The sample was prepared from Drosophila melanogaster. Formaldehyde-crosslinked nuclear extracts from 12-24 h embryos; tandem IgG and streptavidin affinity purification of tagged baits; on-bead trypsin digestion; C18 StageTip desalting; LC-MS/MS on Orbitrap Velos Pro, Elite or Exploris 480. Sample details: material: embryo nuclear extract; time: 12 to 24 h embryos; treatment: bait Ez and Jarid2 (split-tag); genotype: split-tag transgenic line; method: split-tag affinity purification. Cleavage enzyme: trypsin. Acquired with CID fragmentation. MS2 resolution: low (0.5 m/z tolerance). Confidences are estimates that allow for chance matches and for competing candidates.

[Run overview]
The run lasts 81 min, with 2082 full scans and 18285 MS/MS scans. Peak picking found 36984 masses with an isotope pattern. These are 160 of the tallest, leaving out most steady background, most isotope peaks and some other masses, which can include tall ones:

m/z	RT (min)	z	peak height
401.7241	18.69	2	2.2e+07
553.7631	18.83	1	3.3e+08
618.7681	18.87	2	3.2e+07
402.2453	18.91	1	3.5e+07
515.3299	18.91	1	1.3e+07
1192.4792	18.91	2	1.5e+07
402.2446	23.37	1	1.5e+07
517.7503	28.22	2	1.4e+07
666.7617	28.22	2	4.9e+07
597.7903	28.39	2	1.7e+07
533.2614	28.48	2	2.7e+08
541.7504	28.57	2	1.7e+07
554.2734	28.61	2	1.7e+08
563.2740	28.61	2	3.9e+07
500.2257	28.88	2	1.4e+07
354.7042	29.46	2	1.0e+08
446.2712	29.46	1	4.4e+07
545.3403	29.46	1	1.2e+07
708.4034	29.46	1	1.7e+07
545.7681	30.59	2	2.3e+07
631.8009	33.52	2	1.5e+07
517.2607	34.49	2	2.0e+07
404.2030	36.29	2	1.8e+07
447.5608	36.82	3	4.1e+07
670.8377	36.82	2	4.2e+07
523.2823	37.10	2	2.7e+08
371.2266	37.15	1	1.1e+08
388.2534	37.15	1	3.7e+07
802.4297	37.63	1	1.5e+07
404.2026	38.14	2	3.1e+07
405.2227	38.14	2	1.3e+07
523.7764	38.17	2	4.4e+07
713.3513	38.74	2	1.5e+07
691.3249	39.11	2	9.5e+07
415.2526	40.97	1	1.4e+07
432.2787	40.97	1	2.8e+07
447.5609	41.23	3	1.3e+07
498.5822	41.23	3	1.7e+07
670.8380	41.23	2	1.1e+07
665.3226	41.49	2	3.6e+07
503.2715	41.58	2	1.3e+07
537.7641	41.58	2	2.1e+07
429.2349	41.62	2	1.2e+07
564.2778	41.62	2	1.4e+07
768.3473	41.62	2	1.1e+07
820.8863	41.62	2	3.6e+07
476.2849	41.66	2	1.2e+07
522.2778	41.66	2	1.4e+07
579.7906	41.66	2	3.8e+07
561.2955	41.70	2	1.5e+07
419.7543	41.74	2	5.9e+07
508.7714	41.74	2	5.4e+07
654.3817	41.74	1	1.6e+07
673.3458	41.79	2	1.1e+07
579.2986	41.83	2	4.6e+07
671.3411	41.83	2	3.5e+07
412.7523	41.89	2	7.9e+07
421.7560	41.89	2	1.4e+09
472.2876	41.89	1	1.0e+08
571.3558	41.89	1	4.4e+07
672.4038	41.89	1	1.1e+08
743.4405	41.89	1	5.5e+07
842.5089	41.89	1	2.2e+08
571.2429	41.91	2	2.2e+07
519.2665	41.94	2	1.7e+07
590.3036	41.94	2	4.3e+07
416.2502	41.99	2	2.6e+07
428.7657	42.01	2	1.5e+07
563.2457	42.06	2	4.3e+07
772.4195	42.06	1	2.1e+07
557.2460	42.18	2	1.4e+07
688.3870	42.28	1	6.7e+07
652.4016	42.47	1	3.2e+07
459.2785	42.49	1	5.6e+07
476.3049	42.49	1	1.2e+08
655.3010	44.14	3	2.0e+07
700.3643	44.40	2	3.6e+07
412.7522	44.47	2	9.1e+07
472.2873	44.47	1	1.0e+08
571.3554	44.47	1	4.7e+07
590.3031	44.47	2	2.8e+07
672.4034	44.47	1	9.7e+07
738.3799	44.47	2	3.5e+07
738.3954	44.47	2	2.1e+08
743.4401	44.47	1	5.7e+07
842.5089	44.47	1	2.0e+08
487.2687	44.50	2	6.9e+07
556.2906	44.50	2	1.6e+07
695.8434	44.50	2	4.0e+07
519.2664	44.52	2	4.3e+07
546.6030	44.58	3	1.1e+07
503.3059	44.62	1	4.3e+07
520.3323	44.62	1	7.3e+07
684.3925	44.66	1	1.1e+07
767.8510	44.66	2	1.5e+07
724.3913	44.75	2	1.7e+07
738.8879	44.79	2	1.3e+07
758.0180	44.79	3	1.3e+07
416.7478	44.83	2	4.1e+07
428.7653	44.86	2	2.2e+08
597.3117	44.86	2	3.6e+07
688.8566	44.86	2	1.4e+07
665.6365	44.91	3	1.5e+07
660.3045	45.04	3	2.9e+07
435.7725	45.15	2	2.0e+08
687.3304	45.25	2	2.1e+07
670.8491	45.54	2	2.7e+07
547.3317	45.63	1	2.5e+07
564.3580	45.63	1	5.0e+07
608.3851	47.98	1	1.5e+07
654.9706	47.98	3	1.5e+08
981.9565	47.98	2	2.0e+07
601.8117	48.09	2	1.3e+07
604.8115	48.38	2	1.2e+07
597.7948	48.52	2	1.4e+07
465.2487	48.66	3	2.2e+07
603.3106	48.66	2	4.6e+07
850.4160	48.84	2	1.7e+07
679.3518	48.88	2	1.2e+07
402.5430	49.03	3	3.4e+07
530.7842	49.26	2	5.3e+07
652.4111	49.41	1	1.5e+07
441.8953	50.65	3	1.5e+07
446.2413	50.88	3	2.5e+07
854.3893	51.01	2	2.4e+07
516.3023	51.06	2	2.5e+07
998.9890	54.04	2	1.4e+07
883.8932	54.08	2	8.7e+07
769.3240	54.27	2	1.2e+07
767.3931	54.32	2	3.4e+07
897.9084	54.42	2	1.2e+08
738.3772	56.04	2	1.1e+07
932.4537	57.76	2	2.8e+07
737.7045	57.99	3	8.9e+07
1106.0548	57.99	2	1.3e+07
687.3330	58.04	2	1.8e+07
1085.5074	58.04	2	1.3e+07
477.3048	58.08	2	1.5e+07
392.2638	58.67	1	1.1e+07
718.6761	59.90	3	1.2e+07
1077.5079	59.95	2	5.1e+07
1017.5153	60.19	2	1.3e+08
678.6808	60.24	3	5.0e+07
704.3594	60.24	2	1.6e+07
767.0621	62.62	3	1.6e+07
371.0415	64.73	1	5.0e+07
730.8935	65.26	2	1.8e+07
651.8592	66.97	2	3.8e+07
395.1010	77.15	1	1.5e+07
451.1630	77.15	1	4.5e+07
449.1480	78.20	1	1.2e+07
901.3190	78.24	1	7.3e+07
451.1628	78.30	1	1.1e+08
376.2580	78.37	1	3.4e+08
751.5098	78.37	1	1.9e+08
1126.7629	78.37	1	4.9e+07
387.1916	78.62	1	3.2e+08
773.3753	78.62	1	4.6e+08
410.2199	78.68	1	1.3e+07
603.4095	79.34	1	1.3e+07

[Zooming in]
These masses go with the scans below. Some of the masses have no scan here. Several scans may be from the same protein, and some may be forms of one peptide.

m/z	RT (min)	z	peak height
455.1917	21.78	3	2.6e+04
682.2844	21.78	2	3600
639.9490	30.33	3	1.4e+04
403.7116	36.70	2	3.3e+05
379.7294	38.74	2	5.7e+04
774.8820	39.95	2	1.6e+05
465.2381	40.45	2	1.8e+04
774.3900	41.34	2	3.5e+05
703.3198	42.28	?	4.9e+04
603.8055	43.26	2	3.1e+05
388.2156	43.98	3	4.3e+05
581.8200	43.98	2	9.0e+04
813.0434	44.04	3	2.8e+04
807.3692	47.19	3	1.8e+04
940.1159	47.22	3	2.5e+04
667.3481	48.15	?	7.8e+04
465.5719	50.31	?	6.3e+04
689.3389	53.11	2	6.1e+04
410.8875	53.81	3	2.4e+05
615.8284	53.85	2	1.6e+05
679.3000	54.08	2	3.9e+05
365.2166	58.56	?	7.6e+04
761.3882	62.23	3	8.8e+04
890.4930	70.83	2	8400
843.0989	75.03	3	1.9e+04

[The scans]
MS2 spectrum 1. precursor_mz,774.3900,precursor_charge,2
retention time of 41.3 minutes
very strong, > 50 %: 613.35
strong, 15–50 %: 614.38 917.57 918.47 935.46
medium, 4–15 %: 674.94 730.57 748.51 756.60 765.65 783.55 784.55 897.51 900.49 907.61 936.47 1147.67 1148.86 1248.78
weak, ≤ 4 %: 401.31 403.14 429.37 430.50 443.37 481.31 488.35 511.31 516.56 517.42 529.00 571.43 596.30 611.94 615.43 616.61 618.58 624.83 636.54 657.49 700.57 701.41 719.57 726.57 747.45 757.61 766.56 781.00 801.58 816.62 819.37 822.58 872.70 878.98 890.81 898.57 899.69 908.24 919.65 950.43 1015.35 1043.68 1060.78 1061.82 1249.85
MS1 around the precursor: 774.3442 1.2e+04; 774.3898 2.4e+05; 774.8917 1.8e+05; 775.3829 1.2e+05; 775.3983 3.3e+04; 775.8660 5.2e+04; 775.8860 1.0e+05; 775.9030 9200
Rank 1: AEVTSYNGIPSGPQK
Certainty: very high
Assigned peaks: y6+ (613.35), b9+ (935.46), b9-H2O+ (917.57), y6+ isotope (614.38), p-H2O++ (765.65), b9+ isotope (936.47), y12+ (1248.78), y9+ (897.51), b7-NH3+ (748.51), y8+ (783.55), y11+ (1147.67), y10+ (1060.78), y7+ (726.57), b7-H2O+ (747.45), y10+ isotope (1061.82), y10-NH3+ (1043.68), y5+ (516.56), y9+ isotope (898.57), y4+ (429.37), b5+ (488.35), y12+ isotope (1249.85)

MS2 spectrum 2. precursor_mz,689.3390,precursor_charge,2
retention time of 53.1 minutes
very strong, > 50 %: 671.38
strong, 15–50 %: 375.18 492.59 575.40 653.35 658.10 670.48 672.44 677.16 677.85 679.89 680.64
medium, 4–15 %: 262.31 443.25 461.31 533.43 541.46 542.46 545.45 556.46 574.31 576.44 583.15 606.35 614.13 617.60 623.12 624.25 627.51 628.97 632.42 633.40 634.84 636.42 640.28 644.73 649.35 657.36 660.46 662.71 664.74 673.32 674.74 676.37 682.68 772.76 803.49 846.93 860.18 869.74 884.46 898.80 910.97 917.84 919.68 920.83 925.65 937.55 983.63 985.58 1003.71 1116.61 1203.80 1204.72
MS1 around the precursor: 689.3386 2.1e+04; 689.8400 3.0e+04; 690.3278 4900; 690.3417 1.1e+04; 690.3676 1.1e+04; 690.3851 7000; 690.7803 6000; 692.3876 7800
Rank 1: [+42.0106]-GDVM[+15.9949]NIDSIISR
Certainty: very high
Assigned peaks: b6-NH3+ (671.38), p-H2O++ (680.64), b6-NH3+ isotope (672.44), b6-H2O+ (670.48), y5+ or b5+ (575.40), y3+ (375.18), b9+ (1003.71), b4-H2O+ (443.25), y11++ (640.28), b9-H2O+ (985.58), b10+ (1116.61), y2+ (262.31), b11+ (1203.80), b4+ (461.31)

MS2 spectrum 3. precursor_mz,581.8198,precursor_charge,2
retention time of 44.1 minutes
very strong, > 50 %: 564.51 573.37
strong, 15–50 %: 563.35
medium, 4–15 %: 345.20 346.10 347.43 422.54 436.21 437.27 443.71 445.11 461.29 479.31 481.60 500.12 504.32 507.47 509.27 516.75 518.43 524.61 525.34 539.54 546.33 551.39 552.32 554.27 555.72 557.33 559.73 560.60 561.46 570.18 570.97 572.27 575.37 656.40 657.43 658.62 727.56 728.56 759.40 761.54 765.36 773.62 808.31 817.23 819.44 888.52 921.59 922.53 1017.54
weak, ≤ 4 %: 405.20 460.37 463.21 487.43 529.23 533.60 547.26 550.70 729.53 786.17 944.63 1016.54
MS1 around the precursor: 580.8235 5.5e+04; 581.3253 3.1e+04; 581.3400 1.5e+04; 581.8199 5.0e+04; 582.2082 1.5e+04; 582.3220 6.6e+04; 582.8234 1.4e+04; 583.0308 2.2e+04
Rank 1: LQGHAGPNLQK
Certainty: very high
Assigned peaks: b6+ (564.51), y6+ (656.40), y7+ (727.56), b5+ (507.47), y9++ (461.29), b6-H2O+ (546.33), y9+ (921.59), b9+ (888.52), y7+ isotope (728.56), y9+ isotope (922.53), y6+ isotope (657.43), b10+ (1016.54)

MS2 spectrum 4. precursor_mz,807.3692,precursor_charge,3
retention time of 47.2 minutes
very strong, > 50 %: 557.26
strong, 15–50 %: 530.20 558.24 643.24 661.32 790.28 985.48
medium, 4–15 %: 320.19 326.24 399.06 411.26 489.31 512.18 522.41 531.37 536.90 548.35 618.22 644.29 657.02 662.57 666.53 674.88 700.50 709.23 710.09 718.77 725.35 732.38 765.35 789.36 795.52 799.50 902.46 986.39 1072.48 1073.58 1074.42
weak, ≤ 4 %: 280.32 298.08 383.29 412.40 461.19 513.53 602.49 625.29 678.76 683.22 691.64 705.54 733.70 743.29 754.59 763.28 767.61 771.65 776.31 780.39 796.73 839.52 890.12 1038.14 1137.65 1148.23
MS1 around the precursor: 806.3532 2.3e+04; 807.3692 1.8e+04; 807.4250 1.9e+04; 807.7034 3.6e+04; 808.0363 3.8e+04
Rank 1: no confident match

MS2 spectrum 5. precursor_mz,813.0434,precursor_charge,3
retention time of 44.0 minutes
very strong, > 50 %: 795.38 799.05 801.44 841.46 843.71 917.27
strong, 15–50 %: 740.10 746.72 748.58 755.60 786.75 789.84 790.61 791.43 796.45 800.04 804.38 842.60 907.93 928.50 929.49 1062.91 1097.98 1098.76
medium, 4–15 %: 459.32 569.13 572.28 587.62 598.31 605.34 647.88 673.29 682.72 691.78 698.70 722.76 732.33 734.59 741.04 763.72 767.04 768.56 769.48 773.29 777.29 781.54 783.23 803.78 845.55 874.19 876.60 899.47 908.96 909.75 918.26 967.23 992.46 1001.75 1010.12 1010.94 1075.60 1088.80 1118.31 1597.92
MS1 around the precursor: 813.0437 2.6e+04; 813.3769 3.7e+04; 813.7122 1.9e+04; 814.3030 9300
Rank 1: DSSESVFGGNKADSQSPATQEAPK
Certainty: very high
Assigned peaks: y18++ (917.27), b16++ (799.05), y8+ (841.46), y17++ (843.71), y9+ (928.50), y8+ isotope (842.60), b16-H2O++ (789.84), b22++ (1097.98), y15++ (786.75), b15++ (755.60), y9+ isotope (929.49), y5+ (572.28), b13++ (647.88), y20++ (1010.12), b6+ (605.34), y22++ (1118.31), y6+ (673.29), b14++ (691.78)

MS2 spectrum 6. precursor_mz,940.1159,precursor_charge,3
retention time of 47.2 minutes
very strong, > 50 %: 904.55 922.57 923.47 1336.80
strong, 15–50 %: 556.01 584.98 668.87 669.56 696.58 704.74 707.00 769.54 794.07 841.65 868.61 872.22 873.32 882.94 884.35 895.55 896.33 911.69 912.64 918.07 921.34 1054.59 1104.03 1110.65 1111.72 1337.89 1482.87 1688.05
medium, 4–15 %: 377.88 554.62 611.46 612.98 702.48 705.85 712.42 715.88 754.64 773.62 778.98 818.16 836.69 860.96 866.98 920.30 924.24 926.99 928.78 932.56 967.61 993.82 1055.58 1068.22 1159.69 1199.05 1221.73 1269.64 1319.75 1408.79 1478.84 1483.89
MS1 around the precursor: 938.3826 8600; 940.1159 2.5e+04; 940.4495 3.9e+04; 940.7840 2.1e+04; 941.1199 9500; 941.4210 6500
Rank 1: [-17.0265]-QKDEEVEAVEEAAAPEPEDQPTPAKK
Certainty: high
Assigned peaks: y17++ (904.55), y12+ (1336.80), y12++ (668.87), y12+ isotope (1337.89), y10+ (1110.65), b14+ (1482.87), b8+ (912.64), y10++ (556.01), b7+ (841.65), y7+ (769.54), y21++ (1104.03), y10+ isotope (1111.72), y13++ (704.74), y12-NH3+ (1319.75), b11+ (1269.64), b14+ isotope (1483.89), b6+ (712.42), y11-H2O+ (1221.73), y14+ (1478.84)

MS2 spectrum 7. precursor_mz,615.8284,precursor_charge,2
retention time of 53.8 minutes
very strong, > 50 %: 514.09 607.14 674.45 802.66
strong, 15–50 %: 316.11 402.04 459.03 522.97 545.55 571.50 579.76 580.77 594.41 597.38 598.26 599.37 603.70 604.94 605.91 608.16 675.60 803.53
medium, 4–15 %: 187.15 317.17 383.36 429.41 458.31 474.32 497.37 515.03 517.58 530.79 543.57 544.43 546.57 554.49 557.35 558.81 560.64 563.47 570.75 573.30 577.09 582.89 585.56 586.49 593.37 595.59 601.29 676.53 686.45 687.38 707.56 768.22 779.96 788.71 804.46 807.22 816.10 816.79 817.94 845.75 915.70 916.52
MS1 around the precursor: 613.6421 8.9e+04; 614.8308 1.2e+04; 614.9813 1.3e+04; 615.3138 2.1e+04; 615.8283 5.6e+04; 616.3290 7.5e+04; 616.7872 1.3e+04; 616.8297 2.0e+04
Rank 1: ADEIKEAWIR
Certainty: very high
Assigned peaks: y5+ (674.45), y8-H2O++ (514.09), y6+ (802.66), p-H2O++ (607.14), y4+ (545.55), y5+ isotope (675.60), y6+ isotope (803.53), y8++ (522.97), b3+ (316.11), y6++ (402.04), y7+ (915.70), y3+ (474.32), b4+ (429.41), y7+ isotope (916.52), b6+ (686.45), b5+ (557.35), y4+ isotope (546.57), b2+ (187.15)

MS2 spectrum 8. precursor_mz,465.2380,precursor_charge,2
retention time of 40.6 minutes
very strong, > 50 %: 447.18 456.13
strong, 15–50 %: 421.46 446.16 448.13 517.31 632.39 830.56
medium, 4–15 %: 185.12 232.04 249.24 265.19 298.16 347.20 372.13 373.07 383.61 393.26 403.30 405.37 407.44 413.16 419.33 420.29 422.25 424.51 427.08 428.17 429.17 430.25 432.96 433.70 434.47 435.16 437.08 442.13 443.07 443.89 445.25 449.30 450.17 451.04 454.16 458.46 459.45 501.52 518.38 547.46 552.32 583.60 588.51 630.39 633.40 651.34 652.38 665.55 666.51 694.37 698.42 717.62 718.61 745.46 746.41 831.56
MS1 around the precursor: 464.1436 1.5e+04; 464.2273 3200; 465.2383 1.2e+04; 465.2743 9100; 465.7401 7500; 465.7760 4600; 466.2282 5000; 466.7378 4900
Rank 1: SPLDAVDGR
Certainty: very high
Assigned peaks: p-H2O++ (456.13), y4+ (446.16), y6+ (632.39), y5+ (517.31), y2+ (232.04), b4+ (413.16), b7+ (698.42), y7+ (745.46), y4-NH3+ (429.17), y3+ (347.20), y4-H2O+ (428.17), b2+ (185.12), b3+ (298.16), y5+ isotope (518.38), y7+ isotope (746.41)

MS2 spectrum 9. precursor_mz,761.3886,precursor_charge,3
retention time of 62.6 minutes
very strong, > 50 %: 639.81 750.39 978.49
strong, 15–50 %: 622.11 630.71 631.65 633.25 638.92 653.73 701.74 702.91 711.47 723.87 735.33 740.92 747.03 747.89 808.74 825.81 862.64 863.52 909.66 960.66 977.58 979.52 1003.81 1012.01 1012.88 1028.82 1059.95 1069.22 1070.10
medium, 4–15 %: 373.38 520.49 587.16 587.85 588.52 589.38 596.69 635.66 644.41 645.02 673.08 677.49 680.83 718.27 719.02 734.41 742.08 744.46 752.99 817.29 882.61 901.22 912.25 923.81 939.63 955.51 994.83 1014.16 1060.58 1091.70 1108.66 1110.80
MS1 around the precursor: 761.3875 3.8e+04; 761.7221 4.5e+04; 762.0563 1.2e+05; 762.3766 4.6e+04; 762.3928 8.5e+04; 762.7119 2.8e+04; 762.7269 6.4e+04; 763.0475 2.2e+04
Rank 1: not identified

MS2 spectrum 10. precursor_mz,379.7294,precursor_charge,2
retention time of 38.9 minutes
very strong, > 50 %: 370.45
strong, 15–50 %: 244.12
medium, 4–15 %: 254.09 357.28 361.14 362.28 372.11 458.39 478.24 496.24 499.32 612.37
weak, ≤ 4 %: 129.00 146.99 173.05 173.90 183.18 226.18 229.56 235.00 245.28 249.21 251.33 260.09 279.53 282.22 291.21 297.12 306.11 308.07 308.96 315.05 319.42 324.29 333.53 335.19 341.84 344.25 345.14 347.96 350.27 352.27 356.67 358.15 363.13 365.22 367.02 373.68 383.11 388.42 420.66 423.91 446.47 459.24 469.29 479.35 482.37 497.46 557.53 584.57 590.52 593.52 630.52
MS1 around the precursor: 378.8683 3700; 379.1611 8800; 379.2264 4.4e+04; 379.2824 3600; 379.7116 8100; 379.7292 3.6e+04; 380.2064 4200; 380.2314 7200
Rank 1: RGVGEIK
Certainty: low
Close rivals: SRASPLK [very low]
Different peptides fit this precursor.
Assigned peaks for the leading candidate: b6+ (612.37), b5+ (499.32), y1+ (146.99), y2+ (260.09)

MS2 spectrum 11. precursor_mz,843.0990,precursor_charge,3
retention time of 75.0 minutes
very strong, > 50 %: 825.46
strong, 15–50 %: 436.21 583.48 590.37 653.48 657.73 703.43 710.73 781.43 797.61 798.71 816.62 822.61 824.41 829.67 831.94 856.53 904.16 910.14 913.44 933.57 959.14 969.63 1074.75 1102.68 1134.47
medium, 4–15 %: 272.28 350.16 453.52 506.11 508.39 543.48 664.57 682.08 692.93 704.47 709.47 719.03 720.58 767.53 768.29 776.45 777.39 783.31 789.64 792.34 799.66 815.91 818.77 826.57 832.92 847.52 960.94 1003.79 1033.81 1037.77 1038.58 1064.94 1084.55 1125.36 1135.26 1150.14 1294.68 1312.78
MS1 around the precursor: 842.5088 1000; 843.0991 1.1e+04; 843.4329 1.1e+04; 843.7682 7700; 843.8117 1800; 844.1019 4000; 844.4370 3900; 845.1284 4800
Rank 1: YAM[+15.9949]LDVLNTGAM[+15.9949]IGQTLIDLTNK
Certainty: high
Assigned peaks: y6+ (703.43), b20-H2O++ (1074.75), b17-H2O++ (904.16), b7+ (822.61), y10+ (1102.68), y5+ (590.37), b21++ (1134.47), b18++ (969.63), b16++ (856.53), y17++ (910.14), b11++ (583.48), y7+ (816.62), b6+ (709.47), y6+ isotope (704.47), b12+ (1312.78), y12++ (682.08), b21-H2O++ (1125.36), b16-H2O++ (847.52)

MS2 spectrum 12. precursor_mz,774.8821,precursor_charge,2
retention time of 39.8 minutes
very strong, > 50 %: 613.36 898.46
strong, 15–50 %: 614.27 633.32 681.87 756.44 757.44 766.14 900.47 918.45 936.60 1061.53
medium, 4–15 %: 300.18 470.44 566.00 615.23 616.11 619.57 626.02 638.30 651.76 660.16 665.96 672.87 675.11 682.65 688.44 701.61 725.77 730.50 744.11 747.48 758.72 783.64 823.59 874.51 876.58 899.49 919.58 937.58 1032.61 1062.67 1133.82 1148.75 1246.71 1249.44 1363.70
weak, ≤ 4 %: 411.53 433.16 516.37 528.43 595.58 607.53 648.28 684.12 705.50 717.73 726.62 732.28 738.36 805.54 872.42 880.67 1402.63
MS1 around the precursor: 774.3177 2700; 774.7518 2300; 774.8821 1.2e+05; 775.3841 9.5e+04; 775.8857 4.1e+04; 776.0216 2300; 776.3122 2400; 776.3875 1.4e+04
Against scan 1, the neutral mass is about 0.98 Da heavier. Shared peaks include that scan's y5+, y6+ and y8+.
Rank 1: AEVTSYN[+0.9840]GIPSGPQK
Certainty: very high
Assigned peaks: y6+ (613.36), y9+ (898.46), b9+ (936.60), y6+ isotope (614.27), p-H2O++ (766.14), b9-H2O+ (918.45), y10+ (1061.53), b6-H2O+ (633.32), y13++ (675.11), y9+ isotope (899.49), y12+ (1249.44), y10+ isotope (1062.67), y11+ (1148.75), y8+ (783.64), b9+ isotope (937.58), b5-H2O+ (470.44), b3+ (300.18), a13+ (1246.71), b14+ (1402.63), y5+ (516.37), a7+ (738.36)

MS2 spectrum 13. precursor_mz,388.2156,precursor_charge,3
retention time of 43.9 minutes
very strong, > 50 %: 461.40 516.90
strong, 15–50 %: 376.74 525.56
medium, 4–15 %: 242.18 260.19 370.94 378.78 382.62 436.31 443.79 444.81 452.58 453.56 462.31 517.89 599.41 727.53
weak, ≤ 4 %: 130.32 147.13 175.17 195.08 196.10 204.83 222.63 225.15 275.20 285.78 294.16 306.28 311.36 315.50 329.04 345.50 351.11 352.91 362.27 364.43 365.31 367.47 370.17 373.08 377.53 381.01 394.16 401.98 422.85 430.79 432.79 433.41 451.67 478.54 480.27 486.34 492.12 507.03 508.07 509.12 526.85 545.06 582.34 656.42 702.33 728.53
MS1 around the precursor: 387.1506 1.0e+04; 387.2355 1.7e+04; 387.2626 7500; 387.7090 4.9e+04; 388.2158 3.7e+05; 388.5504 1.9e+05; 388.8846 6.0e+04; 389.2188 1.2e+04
Same neutral mass as scan 3, at another charge and at about the same time. Recurring here: that scan's y6+, y7+ and y9++.
Rank 1: LQGHAGPNLQK
Certainty: very high
Assigned peaks: y9++ (461.40), y10++ (525.56), p-H2O+++ (382.62), b2+ (242.18), b4+ (436.31), y5+ (599.41), y7+ (727.53), y7++ (364.43), b2-NH3+ (225.15), y8++ (432.79), y6+ (656.42)

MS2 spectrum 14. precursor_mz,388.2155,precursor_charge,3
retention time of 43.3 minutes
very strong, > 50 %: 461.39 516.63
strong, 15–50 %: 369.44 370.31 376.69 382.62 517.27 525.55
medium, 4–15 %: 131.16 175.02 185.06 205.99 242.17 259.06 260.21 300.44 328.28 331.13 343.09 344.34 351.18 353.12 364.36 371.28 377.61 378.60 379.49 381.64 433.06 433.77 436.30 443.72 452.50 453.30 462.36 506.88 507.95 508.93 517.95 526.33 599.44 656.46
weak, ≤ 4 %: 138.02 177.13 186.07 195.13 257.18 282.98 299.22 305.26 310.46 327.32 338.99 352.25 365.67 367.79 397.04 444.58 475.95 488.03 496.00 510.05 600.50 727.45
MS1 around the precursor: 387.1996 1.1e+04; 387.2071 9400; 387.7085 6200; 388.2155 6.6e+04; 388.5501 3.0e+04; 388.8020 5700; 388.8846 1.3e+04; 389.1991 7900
Same precursor as scan 13. The peaks in common include that scan's b2+, b4+, y5+, y6+, y7+, y7++, y9++ and y10++.
Rank 1: LQGHAGPNLQK
Certainty: very high
Assigned peaks: y9++ (461.39), y10++ (525.55), y3-H2O+ (370.31), p-H2O+++ (382.62), b7++ (331.13), b8-H2O++ (379.49), b2+ (242.17), b4+ (436.30), b10++ (508.93), y7++ (364.36), y6+ (656.46), y5+ (599.44), b3+ (299.22), y7+ (727.45)

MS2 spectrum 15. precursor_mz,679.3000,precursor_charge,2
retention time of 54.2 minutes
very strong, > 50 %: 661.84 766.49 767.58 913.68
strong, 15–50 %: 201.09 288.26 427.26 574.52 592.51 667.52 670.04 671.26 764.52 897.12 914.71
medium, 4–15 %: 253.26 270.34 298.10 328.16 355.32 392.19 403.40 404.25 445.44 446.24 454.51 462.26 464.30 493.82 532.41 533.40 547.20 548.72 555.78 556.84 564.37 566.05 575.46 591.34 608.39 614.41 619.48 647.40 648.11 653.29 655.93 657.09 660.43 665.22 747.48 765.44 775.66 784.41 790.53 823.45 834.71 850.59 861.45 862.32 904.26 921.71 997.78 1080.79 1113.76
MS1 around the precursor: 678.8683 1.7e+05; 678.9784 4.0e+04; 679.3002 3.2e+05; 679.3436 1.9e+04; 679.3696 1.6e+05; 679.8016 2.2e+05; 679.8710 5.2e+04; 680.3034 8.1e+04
Rank 1: EDAEFSFEDLR
Certainty: very high
Assigned peaks: y6+ (766.49), y7+ (913.68), y6+ isotope (767.58), p-H2O++ (670.04), b4-H2O+ (427.26), y7+ isotope (914.71), a3+ or y2+ (288.26), b5-H2O+ (574.52), b5+ (592.51), y4+ (532.41), b4+ (445.44), y3+ (403.40), y9+ (1113.76), b3-H2O+ (298.10), y2-H2O+ (270.34)

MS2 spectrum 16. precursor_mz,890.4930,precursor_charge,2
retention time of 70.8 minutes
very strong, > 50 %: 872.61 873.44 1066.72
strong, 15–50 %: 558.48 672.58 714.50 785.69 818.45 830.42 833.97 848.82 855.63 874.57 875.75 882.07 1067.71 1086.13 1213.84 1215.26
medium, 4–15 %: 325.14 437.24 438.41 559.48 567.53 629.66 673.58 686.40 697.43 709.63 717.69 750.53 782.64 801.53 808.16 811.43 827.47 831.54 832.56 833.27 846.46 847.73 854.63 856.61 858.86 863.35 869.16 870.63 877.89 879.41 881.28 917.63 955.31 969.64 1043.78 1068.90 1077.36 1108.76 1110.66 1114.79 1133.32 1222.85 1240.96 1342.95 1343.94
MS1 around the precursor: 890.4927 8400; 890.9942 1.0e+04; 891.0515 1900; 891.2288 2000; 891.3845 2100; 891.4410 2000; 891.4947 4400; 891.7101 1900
Rank 1: NPLLEFPLAINPSGAAR
Certainty: very high
Assigned peaks: y11+ (1066.72), y11+ isotope (1067.71), b6+ (714.50), y8+ (785.69), y12+ (1213.84), y6+ (558.48), b10+ (1108.76), y10+ (969.64), b7+ (811.43), y13+ (1342.95), y13+ isotope (1343.94), b6-NH3+ (697.43), y9+ (856.61), b5+ (567.53), b11+ (1222.85), b4+ (438.41), y6+ isotope (559.48)

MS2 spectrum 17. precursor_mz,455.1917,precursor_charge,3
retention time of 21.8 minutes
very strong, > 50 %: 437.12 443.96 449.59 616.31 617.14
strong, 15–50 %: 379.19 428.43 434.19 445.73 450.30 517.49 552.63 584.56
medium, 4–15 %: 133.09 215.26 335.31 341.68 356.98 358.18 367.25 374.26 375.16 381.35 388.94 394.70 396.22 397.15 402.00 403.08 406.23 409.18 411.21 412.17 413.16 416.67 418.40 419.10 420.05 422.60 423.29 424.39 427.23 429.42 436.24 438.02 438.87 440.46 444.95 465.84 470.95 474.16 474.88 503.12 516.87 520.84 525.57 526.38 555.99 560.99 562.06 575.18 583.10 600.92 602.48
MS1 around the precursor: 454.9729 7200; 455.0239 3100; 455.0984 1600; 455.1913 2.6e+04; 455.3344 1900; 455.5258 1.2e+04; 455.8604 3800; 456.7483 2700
Rank 1: [-17.0265]-QAAYHGM[+15.9949]HHAQN
Certainty: high
Assigned peaks: b11++ (616.31), p-H2O+++ (449.59), b10++ (552.63), y10+++ (394.70), y8++ (474.16), b9++ (516.87), y11+++ (418.40), y1+ (133.09)

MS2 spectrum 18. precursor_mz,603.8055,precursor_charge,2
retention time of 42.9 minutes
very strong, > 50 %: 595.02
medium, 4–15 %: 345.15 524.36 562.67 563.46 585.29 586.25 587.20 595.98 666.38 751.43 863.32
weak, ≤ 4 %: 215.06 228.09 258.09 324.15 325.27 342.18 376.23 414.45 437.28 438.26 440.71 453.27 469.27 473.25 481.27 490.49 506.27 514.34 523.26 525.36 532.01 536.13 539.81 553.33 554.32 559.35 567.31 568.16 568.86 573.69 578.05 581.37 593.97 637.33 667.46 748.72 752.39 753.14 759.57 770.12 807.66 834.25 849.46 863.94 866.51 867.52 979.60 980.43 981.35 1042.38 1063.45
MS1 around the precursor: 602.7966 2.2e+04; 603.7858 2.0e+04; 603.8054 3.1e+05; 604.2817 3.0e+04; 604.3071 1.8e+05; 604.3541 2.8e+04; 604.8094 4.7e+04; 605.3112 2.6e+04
Rank 1: no reliable match

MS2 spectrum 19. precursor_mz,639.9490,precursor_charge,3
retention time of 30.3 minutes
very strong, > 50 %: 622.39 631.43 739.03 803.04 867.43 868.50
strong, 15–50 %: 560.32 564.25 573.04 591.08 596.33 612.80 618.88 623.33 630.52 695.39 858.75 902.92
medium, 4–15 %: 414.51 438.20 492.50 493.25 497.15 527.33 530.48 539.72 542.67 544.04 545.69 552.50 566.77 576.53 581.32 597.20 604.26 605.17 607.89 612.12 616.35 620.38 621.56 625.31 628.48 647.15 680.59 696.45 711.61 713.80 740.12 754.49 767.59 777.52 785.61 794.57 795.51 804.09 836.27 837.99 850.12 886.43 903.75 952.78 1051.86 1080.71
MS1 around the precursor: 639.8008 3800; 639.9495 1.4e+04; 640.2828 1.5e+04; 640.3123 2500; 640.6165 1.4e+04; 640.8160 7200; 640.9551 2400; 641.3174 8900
Rank 1: LAEQSERYDDM[+15.9949]AQAM[+15.9949]K
Certainty: very high
Assigned peaks: y14++ (867.43), y12++ (739.03), y13++ (803.04), y11++ (695.39), y15++ (902.92), y5+ (564.25), b10++ (604.26), b13++ (777.52), b15++ (886.43), y4+ (493.25)

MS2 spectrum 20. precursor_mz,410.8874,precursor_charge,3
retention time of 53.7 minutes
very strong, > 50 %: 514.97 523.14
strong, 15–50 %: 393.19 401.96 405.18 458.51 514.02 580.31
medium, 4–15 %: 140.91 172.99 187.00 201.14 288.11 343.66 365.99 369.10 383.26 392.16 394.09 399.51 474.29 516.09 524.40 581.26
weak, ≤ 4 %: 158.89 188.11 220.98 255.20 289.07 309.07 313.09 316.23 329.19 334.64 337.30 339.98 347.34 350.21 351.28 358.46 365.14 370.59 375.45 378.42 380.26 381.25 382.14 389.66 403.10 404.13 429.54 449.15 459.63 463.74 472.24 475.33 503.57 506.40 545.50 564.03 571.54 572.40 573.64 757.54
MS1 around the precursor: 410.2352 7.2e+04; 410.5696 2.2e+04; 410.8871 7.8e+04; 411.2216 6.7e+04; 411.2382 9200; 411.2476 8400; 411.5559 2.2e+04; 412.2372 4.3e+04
Same neutral mass as scan 7, in a different charge state and at about the same time. Shared peaks include scan 7's b2+, y3+, y6++ and y8++.
Rank 1: ADEIKEAWIR
Certainty: very high
Assigned peaks: y8++ (523.14), y7++ (458.51), y8-H2O++ (514.02), y6++ (401.96), y6-NH3++ or y6-H2O++ (393.19), y9++ (580.31), p-H2O+++ (405.18), b2+ (187.00), y3+ (474.29), y2+ (288.11), b6++ (343.66), b8++ (472.24), y3+ isotope (475.33)

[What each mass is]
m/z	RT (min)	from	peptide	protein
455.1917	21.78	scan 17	[-17.0265]-QAAYHGM[+15.9949]HHAQN	Yp3
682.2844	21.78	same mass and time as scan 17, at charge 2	[-17.0265]-QAAYHGM[+15.9949]HHAQN	Yp3
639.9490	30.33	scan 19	LAEQSERYDDM[+15.9949]AQAM[+15.9949]K	14-3-3zeta
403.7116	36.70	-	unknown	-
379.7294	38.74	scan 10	RGVGEIK (uncertain)	Nup358, if the peptide is right
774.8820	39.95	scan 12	AEVTSYN[+0.9840]GIPSGPQK	E(z)
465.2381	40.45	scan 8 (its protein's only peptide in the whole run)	SPLDAVDGR	Gnf1 (rests on one peptide)
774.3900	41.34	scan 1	AEVTSYNGIPSGPQK	E(z)
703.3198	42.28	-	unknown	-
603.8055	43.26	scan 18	unknown	-
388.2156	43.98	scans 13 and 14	LQGHAGPNLQK	E(z)
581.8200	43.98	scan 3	LQGHAGPNLQK	E(z)
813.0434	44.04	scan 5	DSSESVFGGNKADSQSPATQEAPK	Nup358
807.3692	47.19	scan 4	unknown	-
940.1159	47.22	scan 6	[-17.0265]-QKDEEVEAVEEAAAPEPEDQPTPAKK	nop5
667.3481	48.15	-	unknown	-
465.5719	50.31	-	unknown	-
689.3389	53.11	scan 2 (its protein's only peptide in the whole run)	[+42.0106]-GDVM[+15.9949]NIDSIISR	Pp1-87B (rests on one peptide)
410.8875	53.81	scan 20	ADEIKEAWIR	E(z)
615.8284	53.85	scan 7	ADEIKEAWIR	E(z)
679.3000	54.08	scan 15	EDAEFSFEDLR	E(z)
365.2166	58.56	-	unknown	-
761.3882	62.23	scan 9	unknown	-
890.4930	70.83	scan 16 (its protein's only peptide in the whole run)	NPLLEFPLAINPSGAAR	trr (rests on one peptide)
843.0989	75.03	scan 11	YAM[+15.9949]LDVLNTGAM[+15.9949]IGQTLIDLTNK	Yp3

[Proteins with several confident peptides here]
- Scans 1, 3, 7, 12, 13, 14, 15 and 20: 4 peptides of Histone-lysine N-methyltransferase E(z) (E(z), P42124). These scans cover residues 30-39, 74-88, 340-350 and 488-498 of its 760 residues.
- Scans 11 and 17: 2 peptides of Vitellogenin-3 (Yp3, P06607). These scans cover residues 210-232 and 409-420 of its 420 residues.